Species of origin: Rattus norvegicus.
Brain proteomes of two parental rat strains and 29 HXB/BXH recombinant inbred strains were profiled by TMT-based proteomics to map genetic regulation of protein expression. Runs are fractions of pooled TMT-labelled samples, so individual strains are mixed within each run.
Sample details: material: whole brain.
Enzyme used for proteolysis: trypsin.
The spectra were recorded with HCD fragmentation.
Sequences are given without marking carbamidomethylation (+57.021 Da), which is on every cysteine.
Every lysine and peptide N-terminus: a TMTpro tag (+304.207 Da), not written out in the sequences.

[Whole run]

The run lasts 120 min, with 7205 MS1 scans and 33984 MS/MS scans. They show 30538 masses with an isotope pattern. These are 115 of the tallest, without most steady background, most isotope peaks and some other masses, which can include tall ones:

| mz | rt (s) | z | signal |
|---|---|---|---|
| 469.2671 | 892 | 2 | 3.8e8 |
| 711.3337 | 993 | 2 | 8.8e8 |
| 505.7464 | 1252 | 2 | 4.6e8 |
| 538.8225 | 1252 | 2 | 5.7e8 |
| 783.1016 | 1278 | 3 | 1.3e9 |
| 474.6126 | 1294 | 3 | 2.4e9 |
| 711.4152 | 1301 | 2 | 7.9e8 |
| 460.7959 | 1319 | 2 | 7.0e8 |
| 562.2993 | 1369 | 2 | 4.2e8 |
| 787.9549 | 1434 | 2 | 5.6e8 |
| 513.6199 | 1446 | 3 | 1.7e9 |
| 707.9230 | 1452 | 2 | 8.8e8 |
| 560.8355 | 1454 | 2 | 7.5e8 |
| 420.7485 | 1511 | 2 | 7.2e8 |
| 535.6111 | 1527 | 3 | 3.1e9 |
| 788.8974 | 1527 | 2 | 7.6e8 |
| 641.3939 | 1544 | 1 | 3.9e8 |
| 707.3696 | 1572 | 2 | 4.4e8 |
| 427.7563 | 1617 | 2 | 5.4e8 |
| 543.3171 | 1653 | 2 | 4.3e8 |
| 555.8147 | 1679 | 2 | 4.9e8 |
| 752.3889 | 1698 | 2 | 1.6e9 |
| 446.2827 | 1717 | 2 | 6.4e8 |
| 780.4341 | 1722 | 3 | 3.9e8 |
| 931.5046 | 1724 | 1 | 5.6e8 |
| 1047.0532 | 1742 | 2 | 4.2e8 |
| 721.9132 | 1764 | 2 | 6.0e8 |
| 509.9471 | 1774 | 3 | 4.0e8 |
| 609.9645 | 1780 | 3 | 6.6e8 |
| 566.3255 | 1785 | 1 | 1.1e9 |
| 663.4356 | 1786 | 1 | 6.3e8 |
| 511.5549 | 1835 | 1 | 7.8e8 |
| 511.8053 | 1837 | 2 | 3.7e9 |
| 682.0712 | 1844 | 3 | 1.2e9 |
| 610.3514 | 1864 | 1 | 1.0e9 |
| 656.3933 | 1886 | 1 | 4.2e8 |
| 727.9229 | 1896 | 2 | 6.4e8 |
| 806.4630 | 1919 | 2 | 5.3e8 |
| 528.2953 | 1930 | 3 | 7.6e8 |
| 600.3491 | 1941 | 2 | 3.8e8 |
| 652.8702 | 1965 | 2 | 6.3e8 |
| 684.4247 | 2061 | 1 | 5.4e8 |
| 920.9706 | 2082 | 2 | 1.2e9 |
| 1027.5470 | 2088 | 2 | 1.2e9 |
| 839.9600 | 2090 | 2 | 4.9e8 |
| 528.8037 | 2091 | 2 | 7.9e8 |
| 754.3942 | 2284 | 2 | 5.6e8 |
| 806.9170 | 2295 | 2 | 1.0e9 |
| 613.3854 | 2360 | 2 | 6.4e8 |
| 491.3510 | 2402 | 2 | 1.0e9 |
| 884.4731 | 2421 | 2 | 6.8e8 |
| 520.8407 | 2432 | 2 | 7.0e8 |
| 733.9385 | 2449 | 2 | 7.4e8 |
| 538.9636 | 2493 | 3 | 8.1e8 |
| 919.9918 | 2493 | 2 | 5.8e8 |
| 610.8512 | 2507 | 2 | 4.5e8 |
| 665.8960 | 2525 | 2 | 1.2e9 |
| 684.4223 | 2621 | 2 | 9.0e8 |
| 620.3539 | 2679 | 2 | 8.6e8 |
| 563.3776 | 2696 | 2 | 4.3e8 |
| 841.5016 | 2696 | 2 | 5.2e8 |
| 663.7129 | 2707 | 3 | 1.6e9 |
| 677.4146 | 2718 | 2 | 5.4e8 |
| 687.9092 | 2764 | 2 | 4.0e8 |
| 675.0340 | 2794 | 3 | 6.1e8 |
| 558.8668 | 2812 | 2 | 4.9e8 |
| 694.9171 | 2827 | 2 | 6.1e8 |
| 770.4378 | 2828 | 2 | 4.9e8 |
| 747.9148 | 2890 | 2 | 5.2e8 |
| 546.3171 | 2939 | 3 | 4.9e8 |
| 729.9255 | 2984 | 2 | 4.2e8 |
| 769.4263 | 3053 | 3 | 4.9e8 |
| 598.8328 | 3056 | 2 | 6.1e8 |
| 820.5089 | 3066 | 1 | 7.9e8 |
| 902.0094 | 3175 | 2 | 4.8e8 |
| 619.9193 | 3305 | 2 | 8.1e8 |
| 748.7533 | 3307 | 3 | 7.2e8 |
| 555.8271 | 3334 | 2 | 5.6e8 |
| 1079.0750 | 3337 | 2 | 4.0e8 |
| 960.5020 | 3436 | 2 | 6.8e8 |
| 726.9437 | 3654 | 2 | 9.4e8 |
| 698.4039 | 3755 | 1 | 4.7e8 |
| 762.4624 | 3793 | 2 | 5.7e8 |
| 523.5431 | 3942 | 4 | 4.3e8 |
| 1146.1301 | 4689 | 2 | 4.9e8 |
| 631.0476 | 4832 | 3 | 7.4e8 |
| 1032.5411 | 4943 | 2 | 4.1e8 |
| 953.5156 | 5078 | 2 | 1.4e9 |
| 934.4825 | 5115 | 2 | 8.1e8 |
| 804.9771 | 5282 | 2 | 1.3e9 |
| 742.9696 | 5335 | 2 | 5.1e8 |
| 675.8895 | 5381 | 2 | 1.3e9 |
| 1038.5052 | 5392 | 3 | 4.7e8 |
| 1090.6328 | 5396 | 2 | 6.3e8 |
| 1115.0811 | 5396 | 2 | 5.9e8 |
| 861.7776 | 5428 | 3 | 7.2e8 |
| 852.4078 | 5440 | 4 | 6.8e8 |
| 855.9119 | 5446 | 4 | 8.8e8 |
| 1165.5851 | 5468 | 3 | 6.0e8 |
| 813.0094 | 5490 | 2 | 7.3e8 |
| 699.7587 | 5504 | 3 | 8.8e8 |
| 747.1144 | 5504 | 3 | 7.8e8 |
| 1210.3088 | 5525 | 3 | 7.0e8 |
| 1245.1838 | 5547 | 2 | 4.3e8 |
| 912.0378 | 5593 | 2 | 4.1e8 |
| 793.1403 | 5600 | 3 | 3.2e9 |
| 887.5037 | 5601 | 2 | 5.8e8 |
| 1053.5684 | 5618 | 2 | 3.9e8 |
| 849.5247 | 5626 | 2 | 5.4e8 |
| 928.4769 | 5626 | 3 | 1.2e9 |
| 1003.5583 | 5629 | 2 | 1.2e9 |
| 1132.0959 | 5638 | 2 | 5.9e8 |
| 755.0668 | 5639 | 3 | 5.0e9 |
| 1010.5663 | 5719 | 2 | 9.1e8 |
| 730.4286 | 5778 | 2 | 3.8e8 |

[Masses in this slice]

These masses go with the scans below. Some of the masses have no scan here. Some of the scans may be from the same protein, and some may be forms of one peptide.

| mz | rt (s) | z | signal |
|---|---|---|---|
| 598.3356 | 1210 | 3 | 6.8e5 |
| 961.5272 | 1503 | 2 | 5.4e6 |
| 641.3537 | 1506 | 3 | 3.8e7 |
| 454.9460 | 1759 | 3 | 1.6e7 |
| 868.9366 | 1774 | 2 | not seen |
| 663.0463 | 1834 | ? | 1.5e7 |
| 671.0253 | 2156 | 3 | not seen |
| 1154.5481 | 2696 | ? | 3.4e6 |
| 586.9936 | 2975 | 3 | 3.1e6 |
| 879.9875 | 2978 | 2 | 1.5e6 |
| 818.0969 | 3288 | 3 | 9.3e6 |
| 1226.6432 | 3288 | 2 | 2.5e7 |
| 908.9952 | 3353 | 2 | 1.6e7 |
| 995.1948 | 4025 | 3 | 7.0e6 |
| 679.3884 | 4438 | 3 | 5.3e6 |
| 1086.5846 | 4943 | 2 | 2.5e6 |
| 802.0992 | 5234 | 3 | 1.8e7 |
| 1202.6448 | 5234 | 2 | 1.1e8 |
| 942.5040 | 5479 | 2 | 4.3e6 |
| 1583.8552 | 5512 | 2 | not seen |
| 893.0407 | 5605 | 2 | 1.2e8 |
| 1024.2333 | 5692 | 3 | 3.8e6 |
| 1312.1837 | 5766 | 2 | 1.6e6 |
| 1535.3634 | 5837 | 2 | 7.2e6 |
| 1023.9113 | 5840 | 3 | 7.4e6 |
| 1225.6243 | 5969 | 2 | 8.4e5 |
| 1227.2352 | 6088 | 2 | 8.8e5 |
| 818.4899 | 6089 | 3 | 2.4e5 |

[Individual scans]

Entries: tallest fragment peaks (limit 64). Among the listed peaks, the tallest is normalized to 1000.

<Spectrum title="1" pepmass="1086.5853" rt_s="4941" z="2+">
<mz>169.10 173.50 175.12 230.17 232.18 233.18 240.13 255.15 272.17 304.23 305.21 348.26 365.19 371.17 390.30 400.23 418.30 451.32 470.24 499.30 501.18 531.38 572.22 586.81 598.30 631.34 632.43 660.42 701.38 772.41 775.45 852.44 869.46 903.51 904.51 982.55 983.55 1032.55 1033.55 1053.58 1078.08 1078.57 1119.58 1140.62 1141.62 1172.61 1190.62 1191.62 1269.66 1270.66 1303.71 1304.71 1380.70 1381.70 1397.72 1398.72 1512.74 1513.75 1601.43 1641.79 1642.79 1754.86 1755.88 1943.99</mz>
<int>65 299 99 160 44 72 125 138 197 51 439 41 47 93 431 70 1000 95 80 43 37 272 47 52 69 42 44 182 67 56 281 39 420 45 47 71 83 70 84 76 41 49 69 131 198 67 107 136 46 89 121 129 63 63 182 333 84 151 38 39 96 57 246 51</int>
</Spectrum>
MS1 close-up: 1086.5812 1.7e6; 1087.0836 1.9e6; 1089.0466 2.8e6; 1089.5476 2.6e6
Peptide matches: {"ILEDQESALPAAMVQPR": "99%"}
Source protein: 6-phosphogluconolactonase (Pgls, P85971)
Ion assignments: 418.30 b1 | 305.21 intact tag | 390.30 a1 | 869.46 y8 | 775.45 b4 | 531.38 b2 | 272.17 y2 | 1397.72 y13 | 660.42 b3 | 1513.75 y14+i | 255.15 y2-NH3 | 1191.62 b8+i | 1140.62 y11 | 1304.71 b9+i | 240.13 internal-PAA | 1303.71 b9 | 1190.62 b8 | 175.12 y1 | 371.17 internal-PAAM | 1512.74 y14 | 1033.55 b6+i | 983.55 y9+i | 470.24 internal-PAAMV | 1053.58 y10 | 982.55 y9 | 1032.55 b6 | 400.23 y3 | 598.30 internal-PAAMVQ | 1119.58 b7 | 701.38 y6 | 1172.61 b8-H2O | 169.10 internal-PA | 1381.70 y13-NH3+i | 1380.70 y13-NH3 | 1754.86 y16 | 772.41 y7 | 904.51 b5+i | 1269.66 y12 | 903.51 b5 | 632.43 a3 | 499.30 y4 | 1641.79 y15 | 852.44 y8-NH3

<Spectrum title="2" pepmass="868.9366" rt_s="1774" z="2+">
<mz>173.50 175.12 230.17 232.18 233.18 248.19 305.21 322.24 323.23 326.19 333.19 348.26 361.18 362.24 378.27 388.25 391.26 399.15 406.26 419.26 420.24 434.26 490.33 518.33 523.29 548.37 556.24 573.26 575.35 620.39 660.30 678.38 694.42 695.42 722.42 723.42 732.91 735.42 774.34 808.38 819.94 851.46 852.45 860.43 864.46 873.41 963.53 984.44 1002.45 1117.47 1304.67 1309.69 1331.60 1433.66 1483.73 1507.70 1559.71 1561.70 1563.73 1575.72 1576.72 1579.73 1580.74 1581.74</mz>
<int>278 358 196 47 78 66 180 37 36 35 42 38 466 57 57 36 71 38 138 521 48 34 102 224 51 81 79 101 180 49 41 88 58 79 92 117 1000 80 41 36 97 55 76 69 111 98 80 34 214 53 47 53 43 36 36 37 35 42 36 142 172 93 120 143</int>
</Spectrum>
Peptide matches: {"TLTDEVNSPDADR": "99%"}
Source protein: SWI/SNF related, matrix associated, actin dependent regulator of chromatin, subfamily c, member 2 (Smarcc2, D4A510)
Ion assignments: 361.18 y3 | 175.12 y1 | 1002.45 y9 | 305.21 intact tag | 406.26 b1 | 864.46 b5 | 573.26 y5 | 873.41 y8 | 963.53 b6 | 735.42 b4 | 556.24 y5-NH3 | 860.43 p-NH3^2 | 378.27 a1 | 1117.47 y10 | 620.39 b3 | 1331.60 y12 | 774.34 y7 | 660.30 y6 | 399.15 internal-PDAD | 984.44 y9-H2O

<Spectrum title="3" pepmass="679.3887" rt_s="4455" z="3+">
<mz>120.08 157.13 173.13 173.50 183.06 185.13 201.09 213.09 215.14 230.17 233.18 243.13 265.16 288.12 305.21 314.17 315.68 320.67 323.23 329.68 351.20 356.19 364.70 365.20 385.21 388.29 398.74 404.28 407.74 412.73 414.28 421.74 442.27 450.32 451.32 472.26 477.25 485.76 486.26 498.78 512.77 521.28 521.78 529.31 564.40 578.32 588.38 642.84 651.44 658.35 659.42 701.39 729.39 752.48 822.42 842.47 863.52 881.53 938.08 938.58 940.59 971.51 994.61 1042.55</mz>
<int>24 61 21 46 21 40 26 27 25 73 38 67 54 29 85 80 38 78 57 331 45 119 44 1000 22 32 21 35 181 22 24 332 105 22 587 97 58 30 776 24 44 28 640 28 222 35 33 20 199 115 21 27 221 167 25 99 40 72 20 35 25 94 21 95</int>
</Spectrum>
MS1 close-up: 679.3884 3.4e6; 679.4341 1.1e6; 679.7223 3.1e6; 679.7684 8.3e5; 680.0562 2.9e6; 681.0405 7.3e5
Peptide matches: {"HSEALEALETSIK": "99%"}
Source protein: FERM, ARHGEF and pleckstrin domain-containing protein 1 (Farp1, F1LYQ8)
Ion assignments: 365.20 b4^2 | 486.26 b6^2 | 521.78 b7^2 | 451.32 y1 | 421.74 b5^2 | 329.68 b3^2 | 564.40 y2 | 729.39 b4 | 651.44 y3 | 752.48 y4 | 356.19 b4-H2O^2 | 658.35 b3 | 442.27 b1 | 842.47 b5 | 1042.55 b7 | 971.51 b6 | 305.21 intact tag | 314.17 internal-EAL | 320.67 b3-H2O^2 | 881.53 y5 | 243.13 internal-LE | 157.13 internal-AL-CO | 477.25 b6-H2O^2 | 265.16 b2^2 | 512.77 b7-H2O^2 | 863.52 y5-H2O | 185.13 internal-AL | 578.32 b8^2 | 288.12 internal-SEA | 529.31 b2 | 701.39 a4 | 201.09 internal-EA | 215.14 internal-LE-CO | 414.28 a1 | 385.21 internal-ALEA | 412.73 b5-H2O^2 | 994.61 y6 | 642.84 b9^2

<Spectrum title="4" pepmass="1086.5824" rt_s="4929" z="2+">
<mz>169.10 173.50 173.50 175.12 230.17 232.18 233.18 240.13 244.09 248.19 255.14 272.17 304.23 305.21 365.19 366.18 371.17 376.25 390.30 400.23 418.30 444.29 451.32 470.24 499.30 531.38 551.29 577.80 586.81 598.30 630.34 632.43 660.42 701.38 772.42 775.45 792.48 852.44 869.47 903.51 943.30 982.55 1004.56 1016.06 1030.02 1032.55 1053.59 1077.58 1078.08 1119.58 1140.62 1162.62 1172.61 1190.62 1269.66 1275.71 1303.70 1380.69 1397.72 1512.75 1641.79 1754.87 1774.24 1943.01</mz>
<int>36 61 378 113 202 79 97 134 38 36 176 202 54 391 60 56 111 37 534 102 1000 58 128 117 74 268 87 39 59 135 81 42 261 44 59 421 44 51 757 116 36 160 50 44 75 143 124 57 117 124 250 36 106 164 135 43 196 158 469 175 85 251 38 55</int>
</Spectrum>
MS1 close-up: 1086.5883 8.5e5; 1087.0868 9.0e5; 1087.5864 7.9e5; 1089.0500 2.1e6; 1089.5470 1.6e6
Same precursor as scan 1 and at about the same time. Shared peaks include that scan's y9, y10, y11, y12, y13, y14, y15 and y16.
Peptide matches: {"ILEDQESALPAAMVQPR": "99%"}
Source protein: 6-phosphogluconolactonase (Pgls, P85971)
Ion assignments: 418.30 b1 | 869.47 y8 | 390.30 a1 | 1397.72 y13 | 775.45 b4 | 305.21 intact tag | 531.38 b2 | 660.42 b3 | 1754.87 y16 | 1140.62 y11 | 272.17 y2 | 1303.70 b9 | 255.14 y2-NH3 | 1512.75 y14 | 1190.62 b8 | 982.55 y9 | 1380.69 y13-NH3 | 1032.55 b6 | 1269.66 y12 | 598.30 internal-PAAMVQ | 240.13 internal-PAA | 1053.59 y10 | 1119.58 b7 | 1078.08 p-NH3^2 | 470.24 internal-PAAMV | 903.51 b5 | 175.12 y1 | 371.17 internal-PAAM | 1172.61 b8-H2O | 400.23 y3 | 1641.79 y15 | 630.34 y5 | 499.30 y4 | 772.42 y7 | 1077.58 p-H2O^2 | 852.44 y8-NH3 | 1004.56 a6 | 701.38 y6 | 1275.71 a9 | 632.43 a3 | 244.09 internal-DQ | 1162.62 a8 | 169.10 internal-PA

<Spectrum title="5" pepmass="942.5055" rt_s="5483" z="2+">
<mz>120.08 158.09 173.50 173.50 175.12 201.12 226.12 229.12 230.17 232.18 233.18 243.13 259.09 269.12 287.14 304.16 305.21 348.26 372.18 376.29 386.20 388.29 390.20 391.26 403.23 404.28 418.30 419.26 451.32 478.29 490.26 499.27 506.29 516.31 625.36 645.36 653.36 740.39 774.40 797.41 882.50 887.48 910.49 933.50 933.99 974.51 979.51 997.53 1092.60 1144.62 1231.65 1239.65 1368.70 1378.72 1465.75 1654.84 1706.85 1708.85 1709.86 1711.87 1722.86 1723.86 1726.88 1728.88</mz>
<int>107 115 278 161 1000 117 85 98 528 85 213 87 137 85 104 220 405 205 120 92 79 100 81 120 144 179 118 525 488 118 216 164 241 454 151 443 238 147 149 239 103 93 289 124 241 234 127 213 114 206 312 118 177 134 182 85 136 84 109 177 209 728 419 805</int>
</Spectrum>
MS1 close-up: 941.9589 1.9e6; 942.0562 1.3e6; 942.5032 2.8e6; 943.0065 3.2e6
Peptide matches: {"NSFSGLSIEEIVER": "99%"}
Source protein: E3 ubiquitin-protein ligase TTC3 (Ttc3, D3ZSP7)
Ion assignments: 175.12 y1 | 419.26 b1 | 516.31 y4 | 645.36 y5 | 305.21 intact tag | 1231.65 y11 | 910.49 b6 | 933.99 p-NH3^2 | 506.29 b2 | 797.41 b5 | 653.36 b3 | 974.51 y8 | 304.16 y2 | 997.53 b7 | 1144.62 y10 | 1465.75 y13 | 1368.70 b10 | 625.36 a3 | 774.40 y6 | 740.39 b4 | 403.23 y3 | 259.09 internal-EE | 1378.72 y12 | 979.51 b7-H2O | 933.50 p-H2O^2 | 372.18 internal-IEE | 391.26 a1 | 478.29 a2 | 1239.65 b9 | 201.12 internal-LS | 158.09 y1-NH3 | 1092.60 b8-H2O | 120.08 imm(F) | 287.14 y2-NH3 | 882.50 a6 | 229.12 internal-VE | 887.48 y7 | 243.13 internal-IE | 386.20 y3-NH3

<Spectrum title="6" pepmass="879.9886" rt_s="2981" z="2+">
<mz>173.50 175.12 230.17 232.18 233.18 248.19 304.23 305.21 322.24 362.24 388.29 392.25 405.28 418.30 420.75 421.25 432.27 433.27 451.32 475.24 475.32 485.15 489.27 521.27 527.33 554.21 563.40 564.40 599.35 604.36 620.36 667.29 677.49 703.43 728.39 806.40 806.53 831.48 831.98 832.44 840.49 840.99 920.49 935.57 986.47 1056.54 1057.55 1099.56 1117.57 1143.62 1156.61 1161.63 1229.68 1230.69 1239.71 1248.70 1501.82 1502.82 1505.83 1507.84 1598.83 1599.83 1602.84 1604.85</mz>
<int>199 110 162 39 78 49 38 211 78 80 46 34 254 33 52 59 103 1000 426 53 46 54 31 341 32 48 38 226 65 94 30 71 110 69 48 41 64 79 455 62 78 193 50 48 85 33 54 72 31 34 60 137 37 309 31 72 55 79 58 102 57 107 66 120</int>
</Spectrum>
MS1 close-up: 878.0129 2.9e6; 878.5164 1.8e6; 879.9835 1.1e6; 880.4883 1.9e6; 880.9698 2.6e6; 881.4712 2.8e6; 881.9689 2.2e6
Peptide matches: {"GIEVHIVADATSSR": "90%"}
Source protein: Isochorismatase domain-containing protein 1 (Isoc1, Q6I7R3)
Ion assignments: 521.27 y5 | 305.21 intact tag | 175.12 y1 | 604.36 b3 | 362.24 b1 | 840.49 b5 | 703.43 b4 | 475.32 b2 | 806.40 y8 | 1056.54 y10

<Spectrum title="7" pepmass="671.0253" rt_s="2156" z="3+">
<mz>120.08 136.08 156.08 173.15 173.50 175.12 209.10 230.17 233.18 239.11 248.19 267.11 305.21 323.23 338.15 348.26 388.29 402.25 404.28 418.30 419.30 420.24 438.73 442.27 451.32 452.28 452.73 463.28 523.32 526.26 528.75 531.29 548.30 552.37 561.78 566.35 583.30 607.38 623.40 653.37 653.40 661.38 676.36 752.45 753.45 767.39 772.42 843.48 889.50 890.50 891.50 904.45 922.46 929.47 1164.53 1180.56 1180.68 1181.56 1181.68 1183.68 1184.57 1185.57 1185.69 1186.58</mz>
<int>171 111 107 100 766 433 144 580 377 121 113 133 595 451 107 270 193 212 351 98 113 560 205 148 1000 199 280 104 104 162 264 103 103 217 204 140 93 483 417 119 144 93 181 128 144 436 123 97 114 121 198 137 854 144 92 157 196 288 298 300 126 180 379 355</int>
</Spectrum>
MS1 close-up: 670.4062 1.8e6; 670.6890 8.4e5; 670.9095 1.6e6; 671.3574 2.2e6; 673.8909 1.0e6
Peptide matches: {"FAEDHFAHEATK": "99%"}
Source protein: Spectrin alpha chain, erythrocytic 1 (Spta1, D4A678)
Ion assignments: 451.32 y1 | 305.21 intact tag | 767.39 b4 | 623.40 y3 | 452.73 b5^2 | 552.37 y2 | 561.78 b7^2 | 452.28 b1 | 120.08 imm(F) | 526.26 b6^2 | 904.45 b5 | 752.45 y4 | 889.50 y5 | 338.15 internal-AHE | 523.32 b2

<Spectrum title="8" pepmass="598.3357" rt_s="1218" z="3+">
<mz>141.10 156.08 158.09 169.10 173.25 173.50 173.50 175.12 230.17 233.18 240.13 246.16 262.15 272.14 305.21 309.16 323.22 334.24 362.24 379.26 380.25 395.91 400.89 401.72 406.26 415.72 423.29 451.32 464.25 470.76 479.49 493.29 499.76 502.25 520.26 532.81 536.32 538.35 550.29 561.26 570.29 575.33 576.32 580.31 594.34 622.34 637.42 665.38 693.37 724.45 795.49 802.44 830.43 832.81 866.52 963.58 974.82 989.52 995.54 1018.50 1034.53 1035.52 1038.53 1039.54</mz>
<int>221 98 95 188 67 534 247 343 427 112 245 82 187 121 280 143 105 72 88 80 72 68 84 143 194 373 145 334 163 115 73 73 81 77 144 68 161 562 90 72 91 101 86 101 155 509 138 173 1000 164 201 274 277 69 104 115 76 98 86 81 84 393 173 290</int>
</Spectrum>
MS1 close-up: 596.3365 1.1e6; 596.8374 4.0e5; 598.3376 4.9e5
Peptide matches: {"TSEAHPAASVSK": "90%"}
Source protein: E3 ubiquitin-protein ligase TTC3 (Ttc3, D3ZSP7)
Ion assignments: 693.37 b4 | 538.35 y2 | 622.34 b3 | 415.72 b5^2 | 451.32 y1 | 305.21 intact tag | 830.43 b5 | 802.44 a5 | 240.13 internal-PAA | 795.49 y5 | 406.26 b1 | 665.38 a4 | 724.45 y4 | 464.25 b6^2 | 594.34 a3 | 637.42 y3 | 963.58 y7 | 866.52 y6 | 499.76 b7^2 | 493.29 b2

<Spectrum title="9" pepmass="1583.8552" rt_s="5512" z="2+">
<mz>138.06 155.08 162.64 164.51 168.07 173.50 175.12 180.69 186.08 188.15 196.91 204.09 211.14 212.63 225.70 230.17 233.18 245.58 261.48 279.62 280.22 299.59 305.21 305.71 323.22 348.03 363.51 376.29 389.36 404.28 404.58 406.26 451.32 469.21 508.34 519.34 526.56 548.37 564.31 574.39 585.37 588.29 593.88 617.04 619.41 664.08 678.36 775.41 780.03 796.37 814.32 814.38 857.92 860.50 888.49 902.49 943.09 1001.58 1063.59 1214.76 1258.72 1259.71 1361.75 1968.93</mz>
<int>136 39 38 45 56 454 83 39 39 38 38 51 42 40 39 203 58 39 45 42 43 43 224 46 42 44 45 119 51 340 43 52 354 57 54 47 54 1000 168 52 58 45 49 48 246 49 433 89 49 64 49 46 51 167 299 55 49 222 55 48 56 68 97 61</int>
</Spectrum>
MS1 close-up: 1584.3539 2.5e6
Peptide matches: {"VCNPIISGLYQGAGAPGAGGFGAQAPK": "90%"}
Source protein: Heat shock 70 kDa protein 1B (Hspa1b, P0DMW1)
Ion assignments: 548.37 y2 | 678.36 b3 | 451.32 y1 | 404.28 b1 | 888.49 b5 | 619.41 y3 | 305.21 intact tag | 1001.58 b6 | 564.31 b2 | 860.50 a5 | 376.29 a1 | 1361.75 y12 | 775.41 b4 | 1259.71 b9+i | 1258.72 b9 | 211.14 internal-PI | 155.08 internal-PG

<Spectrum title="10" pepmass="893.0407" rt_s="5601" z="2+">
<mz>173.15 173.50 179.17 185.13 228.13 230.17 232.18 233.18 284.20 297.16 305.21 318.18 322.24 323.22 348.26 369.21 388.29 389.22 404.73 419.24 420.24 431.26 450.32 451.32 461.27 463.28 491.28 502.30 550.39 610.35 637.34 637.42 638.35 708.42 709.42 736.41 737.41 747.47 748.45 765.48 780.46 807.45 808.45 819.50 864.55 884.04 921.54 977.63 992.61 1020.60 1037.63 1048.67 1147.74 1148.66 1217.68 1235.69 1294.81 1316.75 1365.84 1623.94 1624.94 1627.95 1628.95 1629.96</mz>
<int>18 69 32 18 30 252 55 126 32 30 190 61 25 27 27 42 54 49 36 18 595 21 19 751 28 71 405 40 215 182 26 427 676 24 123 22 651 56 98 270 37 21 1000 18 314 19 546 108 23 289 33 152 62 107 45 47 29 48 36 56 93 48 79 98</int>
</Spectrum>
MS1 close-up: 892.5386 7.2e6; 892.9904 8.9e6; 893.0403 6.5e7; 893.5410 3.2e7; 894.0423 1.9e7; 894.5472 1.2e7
Peptide matches: {"DAFVAIVQSVK": "99%"}
Source protein: Annexin A6 (Anxa6, P48037)
Ion assignments: 808.45 b5 | 451.32 y1 | 638.35 b3 | 737.41 b4 | 420.24 b1 | 921.54 b6 | 637.42 y3 | 491.28 b2 | 864.55 y5 | 1020.60 b7 | 765.48 y4 | 550.39 y2 | 305.21 intact tag | 610.35 a3 | 1048.67 y7 | 709.42 a4 | 977.63 y6 | 1148.66 b8 | 748.45 y4-NH3 | 463.28 a2 | 1147.74 y8 | 318.18 internal-AFV | 747.47 y4-H2O | 389.22 internal-AFVA | 1316.75 b10-H2O | 1235.69 b9 | 1217.68 b9-H2O | 780.46 a5 | 1365.84 y10 | 284.20 internal-VAI | 228.13 internal-VQ | 1294.81 y9 | 992.61 a7 | 431.26 internal-FVAI | 884.04 p-H2O^2 | 185.13 internal-AI

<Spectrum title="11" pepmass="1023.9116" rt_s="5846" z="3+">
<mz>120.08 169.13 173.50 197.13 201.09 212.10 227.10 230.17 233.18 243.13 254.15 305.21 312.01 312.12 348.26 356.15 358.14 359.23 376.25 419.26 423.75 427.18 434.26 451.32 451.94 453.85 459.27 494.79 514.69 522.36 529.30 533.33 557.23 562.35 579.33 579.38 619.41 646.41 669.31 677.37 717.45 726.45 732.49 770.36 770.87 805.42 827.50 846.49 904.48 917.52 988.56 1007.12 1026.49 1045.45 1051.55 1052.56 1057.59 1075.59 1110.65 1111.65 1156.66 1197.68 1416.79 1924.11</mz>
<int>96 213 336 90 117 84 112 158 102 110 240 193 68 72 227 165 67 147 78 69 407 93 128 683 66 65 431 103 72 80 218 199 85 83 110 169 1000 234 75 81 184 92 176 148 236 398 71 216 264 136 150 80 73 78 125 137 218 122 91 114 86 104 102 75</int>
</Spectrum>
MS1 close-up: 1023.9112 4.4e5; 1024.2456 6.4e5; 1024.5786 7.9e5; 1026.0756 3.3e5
Peptide matches: {"EVLAEAASVLEPVGLPEEAELPAK": "99%"}
Source protein: Outer kinetochore KNL1 complex subunit ZWINT (Zwint, Q8VIL3)
Ion assignments: 619.41 y3 | 451.32 y1 | 254.15 internal-PVG | 646.41 b3 | 1057.59 b8-H2O | 846.49 b5 | 533.33 b2 | 305.21 intact tag | 717.45 b4 | 732.49 y4 | 356.15 internal-PEE | 988.56 b7 | 917.52 b6 | 434.26 b1 | 1075.59 b8 | 1416.79 b11 | 427.18 internal-PEEA | 1156.66 b9-H2O | 522.36 y2 | 669.31 internal-PEEAEL

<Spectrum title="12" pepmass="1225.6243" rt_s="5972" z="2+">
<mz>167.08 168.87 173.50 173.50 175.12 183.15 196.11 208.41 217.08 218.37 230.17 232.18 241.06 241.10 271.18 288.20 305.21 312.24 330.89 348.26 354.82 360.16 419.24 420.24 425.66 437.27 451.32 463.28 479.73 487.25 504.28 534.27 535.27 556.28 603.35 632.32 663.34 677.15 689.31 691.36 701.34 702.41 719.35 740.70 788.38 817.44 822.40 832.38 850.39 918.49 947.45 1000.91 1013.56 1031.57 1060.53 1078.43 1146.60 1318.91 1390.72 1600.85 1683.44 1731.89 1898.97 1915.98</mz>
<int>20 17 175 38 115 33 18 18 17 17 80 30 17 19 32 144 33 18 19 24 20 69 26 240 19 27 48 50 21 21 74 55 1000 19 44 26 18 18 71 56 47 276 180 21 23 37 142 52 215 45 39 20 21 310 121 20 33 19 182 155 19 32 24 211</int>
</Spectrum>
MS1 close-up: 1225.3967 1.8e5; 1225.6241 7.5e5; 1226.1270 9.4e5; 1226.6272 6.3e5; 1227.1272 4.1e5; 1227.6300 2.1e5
Peptide matches: {"DDPSMPLPFDLTDVVSEIR": "99%"}
Source protein: Alpha-ketoglutarate-dependent dioxygenase FTO (Fto, Q2A121)
Ion assignments: 535.27 b2 | 1031.57 y9 | 702.41 y6 | 420.24 b1 | 850.39 b5 | 1915.98 y17 | 1390.72 y12 | 719.35 b4 | 1600.85 y14 | 288.20 y2 | 822.40 a5 | 1060.53 b7 | 175.12 y1 | 504.28 y4 | 689.31 internal-PFDLTD | 360.16 internal-PFD | 691.36 a4 | 832.38 b5-H2O | 701.34 b4-H2O | 918.49 y8 | 603.35 y5 | 947.45 b6 | 817.44 y7 | 1146.60 y10 | 305.21 intact tag | 271.18 y2-NH3 | 1731.89 y15 | 632.32 b3 | 1898.97 y17-NH3 | 487.25 y4-NH3 | 1013.56 y9-H2O | 217.08 internal-TD

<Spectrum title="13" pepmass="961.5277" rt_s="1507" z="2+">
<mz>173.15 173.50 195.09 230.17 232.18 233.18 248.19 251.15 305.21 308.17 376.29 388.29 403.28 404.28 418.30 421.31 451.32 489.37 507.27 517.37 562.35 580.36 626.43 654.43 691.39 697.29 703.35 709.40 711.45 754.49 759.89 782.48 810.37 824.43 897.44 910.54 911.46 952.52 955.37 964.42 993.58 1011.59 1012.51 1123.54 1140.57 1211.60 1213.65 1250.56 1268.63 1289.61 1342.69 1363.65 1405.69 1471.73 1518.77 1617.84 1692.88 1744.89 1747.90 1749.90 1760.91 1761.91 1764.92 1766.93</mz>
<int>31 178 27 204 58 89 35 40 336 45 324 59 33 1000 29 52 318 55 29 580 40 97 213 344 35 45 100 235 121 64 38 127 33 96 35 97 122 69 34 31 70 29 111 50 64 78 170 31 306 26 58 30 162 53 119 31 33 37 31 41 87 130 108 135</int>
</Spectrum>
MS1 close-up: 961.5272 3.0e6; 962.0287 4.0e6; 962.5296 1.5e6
Peptide matches: {"VLHGAQTSDEEK": "99%"}
Source protein: SRA stem-loop-interacting RNA-binding protein, mitochondrial (Slirp, D4A4W6)
Ion assignments: 404.28 b1 | 517.37 b2 | 654.43 b3 | 305.21 intact tag | 376.29 a1 | 451.32 y1 | 1268.63 y9 | 709.40 y3 | 626.43 a3 | 1213.65 b9 | 1405.69 y10 | 782.48 b5 | 911.46 y5 | 711.45 b4 | 1518.77 y11 | 1012.51 y6 | 703.35 y10^2 | 580.36 y2 | 910.54 b6 | 824.43 y4 | 1211.60 y8 | 993.58 b7-H2O | 952.52 p-H2O^2 | 1140.57 y7 | 754.49 a5 | 1342.69 b10 | 489.37 a2 | 1471.73 b11 | 1123.54 y7-NH3 | 308.17 internal-LHG | 562.35 y2-H2O | 251.15 internal-LH | 759.89 y11^2 | 691.39 y3-H2O | 1011.59 b7 | 195.09 internal-HG

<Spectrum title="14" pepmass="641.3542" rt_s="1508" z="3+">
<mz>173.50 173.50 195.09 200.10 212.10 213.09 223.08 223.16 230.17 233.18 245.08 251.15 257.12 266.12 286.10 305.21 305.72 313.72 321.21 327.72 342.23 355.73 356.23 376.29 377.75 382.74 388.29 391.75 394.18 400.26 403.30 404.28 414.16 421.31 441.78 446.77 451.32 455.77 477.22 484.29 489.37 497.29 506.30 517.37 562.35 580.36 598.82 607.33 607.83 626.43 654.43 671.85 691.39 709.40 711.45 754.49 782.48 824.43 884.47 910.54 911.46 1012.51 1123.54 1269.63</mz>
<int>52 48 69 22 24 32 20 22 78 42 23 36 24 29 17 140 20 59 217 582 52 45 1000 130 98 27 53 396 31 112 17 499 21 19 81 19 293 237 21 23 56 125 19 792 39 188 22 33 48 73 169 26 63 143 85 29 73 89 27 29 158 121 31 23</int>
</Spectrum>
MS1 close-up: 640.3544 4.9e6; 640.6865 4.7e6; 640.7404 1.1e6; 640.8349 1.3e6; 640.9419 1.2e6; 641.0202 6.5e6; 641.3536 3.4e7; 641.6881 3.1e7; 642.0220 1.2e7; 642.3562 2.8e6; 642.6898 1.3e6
Same neutral mass as scan 13, at another charge and at about the same time. Recurring here: that scan's b5, b6, y1, y2, y3, y4, y5 and y6.
Peptide matches: {"VLHGAQTSDEEK": "99%"}
Source protein: SRA stem-loop-interacting RNA-binding protein, mitochondrial (Slirp, D4A4W6)
Ion assignments: 356.23 b4^2 | 517.37 b2 | 327.72 b3^2 | 404.28 b1 | 391.75 b5^2 | 451.32 y1 | 455.77 b6^2 | 580.36 y2 | 654.43 b3 | 911.46 y5 | 709.40 y3 | 305.21 intact tag | 376.29 a1 | 497.29 b7-H2O^2 | 1012.51 y6 | 824.43 y4 | 711.45 b4 | 626.43 a3 | 782.48 b5 | 195.09 internal-HG | 691.39 y3-H2O | 489.37 a2 | 607.83 b9^2+i | 562.35 y2-H2O | 251.15 internal-LH | 607.33 b9^2 | 1123.54 y7-NH3 | 394.18 internal-HGAQ | 754.49 a5 | 266.12 internal-HGA | 910.54 b6 | 382.74 b5-H2O^2 | 671.85 b10^2 | 257.12 internal-GAQ | 245.08 internal-DE | 598.82 b9-NH3^2 | 200.10 internal-AQ | 223.16 internal-LH-CO | 446.77 b6-H2O^2 | 506.30 b7^2

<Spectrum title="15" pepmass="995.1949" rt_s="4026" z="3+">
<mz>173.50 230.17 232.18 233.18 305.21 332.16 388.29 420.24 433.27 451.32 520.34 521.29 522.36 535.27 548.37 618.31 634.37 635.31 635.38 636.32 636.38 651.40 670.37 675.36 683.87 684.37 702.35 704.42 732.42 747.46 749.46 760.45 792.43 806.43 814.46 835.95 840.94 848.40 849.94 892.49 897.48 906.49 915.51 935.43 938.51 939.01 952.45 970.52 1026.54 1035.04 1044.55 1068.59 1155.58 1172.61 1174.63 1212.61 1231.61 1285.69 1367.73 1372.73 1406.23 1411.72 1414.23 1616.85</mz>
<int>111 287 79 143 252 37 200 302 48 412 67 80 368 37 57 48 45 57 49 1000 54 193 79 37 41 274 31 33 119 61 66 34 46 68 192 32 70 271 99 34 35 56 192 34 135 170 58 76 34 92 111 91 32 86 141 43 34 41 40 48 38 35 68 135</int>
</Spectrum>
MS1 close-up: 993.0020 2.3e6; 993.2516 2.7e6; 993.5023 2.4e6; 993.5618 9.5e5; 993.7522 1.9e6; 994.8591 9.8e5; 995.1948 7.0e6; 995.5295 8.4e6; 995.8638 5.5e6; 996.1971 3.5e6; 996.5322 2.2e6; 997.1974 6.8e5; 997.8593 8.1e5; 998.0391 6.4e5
Peptide matches: {"DTDPDSKPFSLQETYEAK": "99%"}
Source protein: Septin (Septin6, A0A8I6AA08)
Ion assignments: 636.32 b3 | 451.32 y1 | 522.36 y2 | 420.24 b1 | 684.37 b7^2 | 848.40 b5 | 305.21 intact tag | 651.40 y3 | 814.46 y4 | 915.51 y5 | 1174.63 y15^2 | 1616.85 y11 | 732.42 internal-PDSK | 1044.55 y6 | 849.94 b10^2 | 1035.04 b13^2 | 1068.59 y13^2 | 1172.61 y7 | 521.29 b2 | 970.52 b12^2 | 840.94 b10-H2O^2 | 806.43 b9^2 | 520.34 internal-SK | 906.49 b11^2 | 618.31 b3-H2O | 1372.73 y9 | 634.37 y3-NH3 | 1285.69 y8 | 1367.73 b7 | 675.36 b7-H2O^2 | 332.16 internal-PFS | 897.48 b11-H2O^2 | 935.43 b6 | 1026.54 y6-H2O | 1231.61 b16^2 | 1155.58 y7-NH3 | 702.35 internal-PFSLQE

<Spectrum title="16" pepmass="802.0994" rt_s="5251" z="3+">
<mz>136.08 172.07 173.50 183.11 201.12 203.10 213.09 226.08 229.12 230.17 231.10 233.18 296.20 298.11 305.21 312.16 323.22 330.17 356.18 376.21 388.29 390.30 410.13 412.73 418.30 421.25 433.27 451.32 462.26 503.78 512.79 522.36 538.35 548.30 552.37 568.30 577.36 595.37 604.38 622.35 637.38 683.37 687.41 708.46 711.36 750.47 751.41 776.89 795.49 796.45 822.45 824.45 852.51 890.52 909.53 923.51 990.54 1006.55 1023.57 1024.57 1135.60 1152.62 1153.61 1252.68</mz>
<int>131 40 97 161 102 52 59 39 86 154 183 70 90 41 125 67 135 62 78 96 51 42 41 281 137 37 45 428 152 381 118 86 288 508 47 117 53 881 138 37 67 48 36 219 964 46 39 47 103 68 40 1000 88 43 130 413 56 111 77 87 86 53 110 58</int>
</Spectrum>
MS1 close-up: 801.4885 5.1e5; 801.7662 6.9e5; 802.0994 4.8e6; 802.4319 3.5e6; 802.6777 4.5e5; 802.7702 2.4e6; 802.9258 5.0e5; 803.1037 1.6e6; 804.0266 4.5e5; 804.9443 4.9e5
Peptide matches: {"GADYLVTEVENGGSLGSK": "99%"}
Source protein: Pyruvate kinase PKM (Pkm, P11980)
Ion assignments: 824.45 b5 | 711.36 b4 | 595.37 y3 | 548.30 b3 | 451.32 y1 | 923.51 b6 | 503.78 y8-NH3^2 | 538.35 y2 | 708.46 y4 | 231.10 internal-TE | 183.11 internal-VT-H2O | 136.08 imm(Y) | 909.53 y7 | 305.21 intact tag | 568.30 y9-NH3^2 | 1006.55 b7-H2O | 1153.61 b8 | 795.49 y5 | 201.12 internal-VT | 852.51 y6 | 1024.57 b7 | 229.12 internal-EV | 1135.60 b8-H2O | 1023.57 y8 | 796.45 a5 | 312.16 internal-VTE-H2O | 330.17 internal-VTE | 213.09 internal-TE-H2O | 1252.68 b9 | 1152.62 y9 | 577.36 y3-H2O | 203.10 internal-TE-CO | 683.37 a4 | 433.27 b2 | 172.07 internal-NG

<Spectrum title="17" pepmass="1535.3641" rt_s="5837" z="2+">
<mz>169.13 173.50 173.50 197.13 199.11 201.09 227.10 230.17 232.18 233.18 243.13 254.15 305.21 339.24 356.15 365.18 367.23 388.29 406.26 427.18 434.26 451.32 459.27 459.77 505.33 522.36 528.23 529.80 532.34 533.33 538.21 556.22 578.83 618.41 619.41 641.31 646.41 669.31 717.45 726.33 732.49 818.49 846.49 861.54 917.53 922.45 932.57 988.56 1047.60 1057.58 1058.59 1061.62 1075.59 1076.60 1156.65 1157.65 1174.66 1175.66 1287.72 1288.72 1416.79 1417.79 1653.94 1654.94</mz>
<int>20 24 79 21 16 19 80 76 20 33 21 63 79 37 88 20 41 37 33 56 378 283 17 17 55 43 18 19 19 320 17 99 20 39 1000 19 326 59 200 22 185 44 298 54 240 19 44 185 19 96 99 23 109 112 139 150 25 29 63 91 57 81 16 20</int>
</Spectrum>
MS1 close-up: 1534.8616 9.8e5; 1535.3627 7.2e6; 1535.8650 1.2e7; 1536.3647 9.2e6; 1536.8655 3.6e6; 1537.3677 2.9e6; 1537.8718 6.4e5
The same neutral mass as scan 11, at another charge and at about the same time. The peaks in common include that scan's b6, b7, b8, b11, y1, y2, y3 and y4.
Peptide matches: {"EVLAEAASVLEPVGLPEEAELPAK": "99%"}
Source protein: Outer kinetochore KNL1 complex subunit ZWINT (Zwint, Q8VIL3)
Ion assignments: 619.41 y3 | 434.26 b1 | 646.41 b3 | 533.33 b2 | 846.49 b5 | 451.32 y1 | 917.53 b6 | 717.45 b4 | 732.49 y4 | 988.56 b7 | 1157.65 b9-H2O+i | 1156.65 b9-H2O | 1076.60 b8+i | 1075.59 b8 | 556.22 internal-PEEAE | 1058.59 b8-H2O+i | 1057.58 b8-H2O | 1288.72 y9+i | 356.15 internal-PEE | 1417.79 b11+i | 227.10 internal-EP | 305.21 intact tag | 254.15 internal-PVG | 1287.72 y9 | 669.31 internal-PEEAEL | 1416.79 b11 | 427.18 internal-PEEA | 505.33 a2 | 861.54 y5 | 932.57 y6 | 818.49 a5 | 522.36 y2 | 367.23 internal-PVGL | 618.41 a3 | 406.26 a1 | 1175.66 b9+i | 1174.66 b9 | 1061.62 y7 | 197.13 internal-PV | 243.13 internal-LE | 1654.94 y13+i | 169.13 internal-PV-CO | 201.09 internal-AE | 1047.60 a8 | 199.11 internal-EP-CO | 1653.94 y13

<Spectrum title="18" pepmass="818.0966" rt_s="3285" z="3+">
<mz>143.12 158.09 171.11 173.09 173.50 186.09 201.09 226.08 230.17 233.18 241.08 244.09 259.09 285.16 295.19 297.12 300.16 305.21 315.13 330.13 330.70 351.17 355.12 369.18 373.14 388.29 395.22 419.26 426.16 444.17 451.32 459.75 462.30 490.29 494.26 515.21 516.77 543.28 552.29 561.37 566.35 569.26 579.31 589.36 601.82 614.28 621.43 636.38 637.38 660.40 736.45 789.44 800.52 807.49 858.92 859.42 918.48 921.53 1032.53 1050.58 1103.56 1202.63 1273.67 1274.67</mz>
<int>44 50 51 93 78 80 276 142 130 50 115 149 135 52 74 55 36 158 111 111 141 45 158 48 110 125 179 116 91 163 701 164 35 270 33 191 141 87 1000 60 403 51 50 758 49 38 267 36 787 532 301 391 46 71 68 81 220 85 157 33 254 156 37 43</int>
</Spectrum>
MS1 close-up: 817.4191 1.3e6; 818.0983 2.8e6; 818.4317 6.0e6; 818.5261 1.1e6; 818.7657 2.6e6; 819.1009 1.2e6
Peptide matches: {"NAVAEENAVAEENAVADK": "99%"}
Source protein: Outer kinetochore KNL1 complex subunit ZWINT (Zwint, Q8VIL3)
Ion assignments: 637.38 y3 | 589.36 b3 | 451.32 y1 | 660.40 b4 | 566.35 y2 | 789.44 b5 | 736.45 y4 | 201.09 internal-AE | 490.29 b2 | 1103.56 b8 | 918.48 b6 | 444.17 internal-AEEN | 305.21 intact tag | 355.12 internal-EEN-H2O | 1032.53 b7 | 1202.63 b9 | 244.09 internal-EN | 226.08 internal-EN-H2O | 259.09 internal-EE | 419.26 b1 | 241.08 internal-EE-H2O | 330.13 internal-AEE | 315.13 internal-ENA | 373.14 internal-EEN | 173.09 internal-AE-CO | 921.53 y6 | 186.09 internal-NA | 807.49 y5 | 561.37 a3 | 297.12 internal-ENA-H2O | 285.16 internal-NAV | 171.11 internal-AV | 158.09 internal-NA-CO | 143.12 internal-AV-CO | 1274.67 b10+i | 1273.67 b10 | 300.16 internal-VAE | 462.30 a2 | 1050.58 y7

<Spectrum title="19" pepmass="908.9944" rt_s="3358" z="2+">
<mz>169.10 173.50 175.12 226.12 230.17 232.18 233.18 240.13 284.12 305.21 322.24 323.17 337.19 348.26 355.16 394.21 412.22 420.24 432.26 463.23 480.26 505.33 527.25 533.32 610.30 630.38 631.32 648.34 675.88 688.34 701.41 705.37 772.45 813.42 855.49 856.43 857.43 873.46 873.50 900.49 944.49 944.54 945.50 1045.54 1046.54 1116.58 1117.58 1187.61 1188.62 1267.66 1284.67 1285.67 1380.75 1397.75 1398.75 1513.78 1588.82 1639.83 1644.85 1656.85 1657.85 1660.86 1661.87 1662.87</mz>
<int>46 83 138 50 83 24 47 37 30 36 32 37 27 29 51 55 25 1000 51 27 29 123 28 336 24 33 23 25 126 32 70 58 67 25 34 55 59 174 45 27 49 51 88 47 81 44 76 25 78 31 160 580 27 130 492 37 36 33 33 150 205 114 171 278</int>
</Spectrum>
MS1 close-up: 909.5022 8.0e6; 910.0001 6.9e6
Peptide matches: {"DLPAATAPAGPASFAR": "99%"}
Source protein: 6-phosphogluconolactonase (Pgls, P85971)
Ion assignments: 420.24 b1 | 533.32 b2 | 873.46 y9 | 1284.67 y14 | 175.12 y1 | 1397.75 y15 | 505.33 a2 | 701.41 b4 | 772.45 b5 | 857.43 y9-NH3+i | 705.37 y7 | 856.43 y9-NH3 | 394.21 internal-PAGPA | 944.54 b7 | 226.12 internal-PAG | 944.49 y10 | 1045.54 y11 | 169.10 internal-PA | 873.50 b6 | 1116.58 y12 | 240.13 internal-PAA | 323.17 internal-PAGP | 305.21 intact tag | 855.49 b6-H2O | 630.38 b3 | 688.34 y7-NH3 | 480.26 y4 | 463.23 y4-NH3 | 412.22 internal-PAATA | 1187.61 y13 | 648.34 y6 | 631.32 y6-NH3

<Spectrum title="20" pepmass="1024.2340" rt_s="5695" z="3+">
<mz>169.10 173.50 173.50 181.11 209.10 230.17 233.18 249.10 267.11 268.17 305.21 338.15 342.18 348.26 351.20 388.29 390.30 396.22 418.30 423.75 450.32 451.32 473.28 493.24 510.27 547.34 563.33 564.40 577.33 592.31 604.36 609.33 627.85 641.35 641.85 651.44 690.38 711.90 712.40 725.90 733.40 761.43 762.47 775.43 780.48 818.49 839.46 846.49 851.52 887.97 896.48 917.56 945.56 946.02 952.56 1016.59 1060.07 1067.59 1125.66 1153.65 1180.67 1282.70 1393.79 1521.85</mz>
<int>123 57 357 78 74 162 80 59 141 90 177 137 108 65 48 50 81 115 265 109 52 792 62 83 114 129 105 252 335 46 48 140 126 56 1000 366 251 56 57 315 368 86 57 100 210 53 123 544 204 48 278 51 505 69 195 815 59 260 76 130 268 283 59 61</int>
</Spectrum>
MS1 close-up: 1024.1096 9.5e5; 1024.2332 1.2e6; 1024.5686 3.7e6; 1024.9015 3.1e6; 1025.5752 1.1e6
Peptide matches: {"LEGELVAHEPAVQNVLDTAESLK": "99%"}
Source protein: Spectrin alpha chain, erythrocytic 1 (Spta1, D4A678)
Ion assignments: 641.85 b9^2 | 1016.59 b7 | 451.32 y1 | 846.49 b5 | 945.56 b6 | 733.40 b4 | 651.44 y3 | 577.33 b8^2 | 725.90 b11^2 | 1282.70 b9 | 896.48 b14^2 | 1180.67 y8 | 418.30 b1 | 1067.59 y7 | 564.40 y2 | 690.38 b10^2 | 780.48 y4 | 851.52 y5 | 952.56 y6 | 305.21 intact tag | 267.11 internal-HE | 609.33 internal-PAVQNV | 338.15 internal-AHE | 1153.65 b8 | 547.34 b2 | 169.10 internal-PA | 839.46 b13^2 | 396.22 internal-PAVQ | 510.27 internal-PAVQN | 342.18 internal-VQN | 775.43 b12^2 | 268.17 internal-PAV | 390.30 a1 | 181.11 internal-AH-CO | 1125.66 a8 | 209.10 internal-AH | 946.02 b15^2 | 1521.85 y11 | 1393.79 y10 | 1060.07 b17^2 | 249.10 internal-HE-H2O | 762.47 y4-H2O | 818.49 a5 | 917.56 a6 | 604.36 b3 | 887.97 b14-NH3^2

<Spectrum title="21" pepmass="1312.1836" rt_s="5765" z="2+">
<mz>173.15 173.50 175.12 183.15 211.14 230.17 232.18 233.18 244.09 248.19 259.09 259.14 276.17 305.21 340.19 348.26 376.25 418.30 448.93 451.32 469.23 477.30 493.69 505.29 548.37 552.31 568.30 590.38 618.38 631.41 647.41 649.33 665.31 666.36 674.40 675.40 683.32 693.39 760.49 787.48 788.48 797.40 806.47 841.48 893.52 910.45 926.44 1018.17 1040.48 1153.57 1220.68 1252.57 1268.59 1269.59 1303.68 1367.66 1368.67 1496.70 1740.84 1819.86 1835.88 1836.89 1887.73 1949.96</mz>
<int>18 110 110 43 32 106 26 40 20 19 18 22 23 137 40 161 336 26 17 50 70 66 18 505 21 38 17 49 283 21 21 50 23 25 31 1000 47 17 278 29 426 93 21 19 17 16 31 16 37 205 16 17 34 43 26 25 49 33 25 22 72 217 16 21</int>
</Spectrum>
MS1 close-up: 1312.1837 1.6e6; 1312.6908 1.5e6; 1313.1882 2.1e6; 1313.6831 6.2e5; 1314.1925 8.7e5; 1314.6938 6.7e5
Peptide matches: {"AELGIPLEEVDLNEMNYLTR": "99%"}
Source protein: Isopentenyl-diphosphate Delta-isomerase 1 (Idi1, O35760)
Ion assignments: 675.40 b4 | 505.29 b2 | 788.48 b5 | 376.25 b1 | 618.38 b3 | 760.49 a5 | 1153.57 y9 | 348.26 a1 | 305.21 intact tag | 175.12 y1 | 797.40 y6 | 1835.88 y15 | 469.23 internal-PLEE | 477.30 a2 | 649.33 y5-NH3 | 590.38 a3 | 683.32 internal-PLEEVD | 1269.59 y10+i | 183.15 internal-IP-CO | 340.19 internal-PLE | 552.31 y4 | 1040.48 y8 | 1268.59 y10 | 1496.70 y12 | 211.14 internal-IP | 926.44 y7 | 1303.68 p-NH3^2 | 1367.66 y11 | 666.36 y5 | 276.17 y2 | 259.14 y2-NH3 | 647.41 a4 | 244.09 internal-NE | 259.09 internal-EE | 568.30 internal-PLEEV

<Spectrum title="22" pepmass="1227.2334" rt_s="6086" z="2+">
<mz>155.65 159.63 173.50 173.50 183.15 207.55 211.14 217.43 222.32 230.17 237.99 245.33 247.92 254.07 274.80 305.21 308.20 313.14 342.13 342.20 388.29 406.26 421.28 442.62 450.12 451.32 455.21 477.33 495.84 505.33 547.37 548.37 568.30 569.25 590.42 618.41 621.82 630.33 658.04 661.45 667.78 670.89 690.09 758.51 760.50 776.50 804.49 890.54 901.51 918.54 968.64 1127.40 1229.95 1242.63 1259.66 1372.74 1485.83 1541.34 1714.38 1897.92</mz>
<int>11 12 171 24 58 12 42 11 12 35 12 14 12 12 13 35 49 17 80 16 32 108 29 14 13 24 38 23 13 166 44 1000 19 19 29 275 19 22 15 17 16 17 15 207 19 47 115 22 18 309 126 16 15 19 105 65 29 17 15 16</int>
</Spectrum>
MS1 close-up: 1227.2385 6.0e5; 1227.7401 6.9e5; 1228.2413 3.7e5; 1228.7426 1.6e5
Peptide matches: {"TVLWNPEDLIPLPIPK": "99%"}
Source protein: Zinc finger CCCH-type containing 4 (Zc3h4, A0A8I6G746)
Ion assignments: 548.37 y2 | 918.54 b5 | 618.41 b3 | 758.51 y4 | 505.33 b2 | 968.64 y6 | 804.49 b4 | 406.26 b1 | 1259.66 b8 | 342.13 internal-PED | 1372.74 b9 | 183.15 internal-IP-CO | 308.20 internal-PLP | 776.50 a4 | 211.14 internal-IP | 455.21 internal-PEDL | 305.21 intact tag | 590.42 a3 | 1485.83 b10 | 421.28 internal-IPLP | 451.32 y1 | 477.33 a2 | 890.54 a5 | 568.30 internal-PEDLI | 1242.63 b8-NH3 | 901.51 b5-NH3 | 661.45 y3 | 342.20 internal-DLI

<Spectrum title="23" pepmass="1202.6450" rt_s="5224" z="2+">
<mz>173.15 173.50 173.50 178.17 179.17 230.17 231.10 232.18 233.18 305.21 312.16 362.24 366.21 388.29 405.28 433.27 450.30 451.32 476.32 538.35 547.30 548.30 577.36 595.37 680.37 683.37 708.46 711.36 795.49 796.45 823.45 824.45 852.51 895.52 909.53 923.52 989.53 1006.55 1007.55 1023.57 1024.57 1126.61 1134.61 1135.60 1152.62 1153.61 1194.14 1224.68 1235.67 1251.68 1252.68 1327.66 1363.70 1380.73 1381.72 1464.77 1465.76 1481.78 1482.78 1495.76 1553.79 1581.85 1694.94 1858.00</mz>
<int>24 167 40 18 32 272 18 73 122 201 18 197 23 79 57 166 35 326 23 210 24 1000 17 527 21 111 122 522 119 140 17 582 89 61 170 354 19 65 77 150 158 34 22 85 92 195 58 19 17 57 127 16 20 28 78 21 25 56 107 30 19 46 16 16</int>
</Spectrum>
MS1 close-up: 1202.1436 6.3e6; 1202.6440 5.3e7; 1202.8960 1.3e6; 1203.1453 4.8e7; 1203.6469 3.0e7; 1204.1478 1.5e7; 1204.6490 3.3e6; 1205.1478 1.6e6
The same neutral mass as scan 16, in a different charge state and at about the same time. Recurring here: scan 16's y2, y3, y4, y5, y6, y7, y8 and y9.
Peptide matches: {"GADYLVTEVENGGSLGSK": "99%"}
Source protein: Pyruvate kinase PKM (Pkm, P11980)
Ion assignments: 548.30 b3 | 824.45 b5 | 595.37 y3 | 711.36 b4 | 923.52 b6 | 451.32 y1 | 538.35 y2 | 305.21 intact tag | 362.24 b1 | 1153.61 b8 | 909.53 y7 | 433.27 b2 | 1024.57 b7 | 1023.57 y8 | 796.45 a5 | 1252.68 b9 | 708.46 y4 | 795.49 y5 | 683.37 a4 | 1152.62 y9 | 852.51 y6 | 1135.60 b8-H2O | 1381.72 b10 | 1007.55 b7-H2O+i | 1006.55 b7-H2O | 895.52 a6 | 1194.14 p-NH3^2 | 1251.68 y10 | 405.28 a2 | 1481.78 y12 | 1495.76 b11 | 1380.73 y11 | 1134.61 y9-H2O | 1363.70 b10-H2O | 1224.68 a9 | 231.10 internal-TE | 577.36 y3-H2O

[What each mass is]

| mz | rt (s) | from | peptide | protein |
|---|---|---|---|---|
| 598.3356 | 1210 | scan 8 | TSEAHPAASVSK | Ttc3 |
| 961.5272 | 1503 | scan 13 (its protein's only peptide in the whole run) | VLHGAQTSDEEK | Slirp (rests on one peptide) |
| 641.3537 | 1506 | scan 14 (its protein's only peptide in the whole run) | VLHGAQTSDEEK | Slirp (rests on one peptide) |
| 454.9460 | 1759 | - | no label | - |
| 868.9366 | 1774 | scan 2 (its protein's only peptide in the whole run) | TLTDEVNSPDADR | Smarcc2 (rests on one peptide) |
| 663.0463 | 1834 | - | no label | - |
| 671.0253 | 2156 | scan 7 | FAEDHFAHEATK | Spta1 |
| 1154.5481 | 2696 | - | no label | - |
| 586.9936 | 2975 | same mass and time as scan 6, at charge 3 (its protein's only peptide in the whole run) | GIEVHIVADATSSR | Isoc1 (rests on one peptide) |
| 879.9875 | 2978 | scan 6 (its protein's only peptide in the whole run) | GIEVHIVADATSSR | Isoc1 (rests on one peptide) |
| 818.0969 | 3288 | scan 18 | NAVAEENAVAEENAVADK | Zwint |
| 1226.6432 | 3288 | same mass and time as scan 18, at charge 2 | NAVAEENAVAEENAVADK | Zwint |
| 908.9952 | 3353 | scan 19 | DLPAATAPAGPASFAR | Pgls |
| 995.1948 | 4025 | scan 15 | DTDPDSKPFSLQETYEAK | Septin6 |
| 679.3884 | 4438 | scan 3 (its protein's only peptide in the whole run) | HSEALEALETSIK | Farp1 (rests on one peptide) |
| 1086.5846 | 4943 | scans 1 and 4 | ILEDQESALPAAMVQPR | Pgls |
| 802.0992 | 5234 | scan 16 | GADYLVTEVENGGSLGSK | Pkm |
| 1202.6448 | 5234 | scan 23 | GADYLVTEVENGGSLGSK | Pkm |
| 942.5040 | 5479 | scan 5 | NSFSGLSIEEIVER | Ttc3 |
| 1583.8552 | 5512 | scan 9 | VCNPIISGLYQGAGAPGAGGFGAQAPK | Hspa1b |
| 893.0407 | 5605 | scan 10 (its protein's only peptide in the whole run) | DAFVAIVQSVK | Anxa6 (rests on one peptide) |
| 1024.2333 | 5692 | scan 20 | LEGELVAHEPAVQNVLDTAESLK | Spta1 |
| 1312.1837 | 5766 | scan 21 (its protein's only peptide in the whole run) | AELGIPLEEVDLNEMNYLTR | Idi1 (rests on one peptide) |
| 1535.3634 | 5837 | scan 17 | EVLAEAASVLEPVGLPEEAELPAK | Zwint |
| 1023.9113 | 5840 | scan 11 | EVLAEAASVLEPVGLPEEAELPAK | Zwint |
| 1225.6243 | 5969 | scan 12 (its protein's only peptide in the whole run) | DDPSMPLPFDLTDVVSEIR | Fto (rests on one peptide) |
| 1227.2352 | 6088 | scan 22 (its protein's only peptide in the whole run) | TVLWNPEDLIPLPIPK | Zc3h4 (rests on one peptide) |
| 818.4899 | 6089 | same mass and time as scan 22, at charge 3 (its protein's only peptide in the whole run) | TVLWNPEDLIPLPIPK | Zc3h4 (rests on one peptide) |

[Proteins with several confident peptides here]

- Scans 1, 4 and 19: 2 peptides of 6-phosphogluconolactonase (Pgls, P85971). These scans cover residues 57-72 and 215-231 of its 257 residues.
- Scans 5 and 8: 2 peptides of E3 ubiquitin-protein ligase TTC3 (Ttc3, D3ZSP7). These scans cover residues 1874-1887 and 1909-1920 of its 2000 residues.
- Scans 7 and 20: 2 peptides of Spectrin alpha chain, erythrocytic 1 (Spta1, D4A678). These scans cover residues 117-128 and 1756-1778 of its 2415 residues.
- Scans 11, 17 and 18: 2 peptides of Outer kinetochore KNL1 complex subunit ZWINT (Zwint, Q8VIL3). These scans cover residues 13-30 and 35-58 of its 266 residues.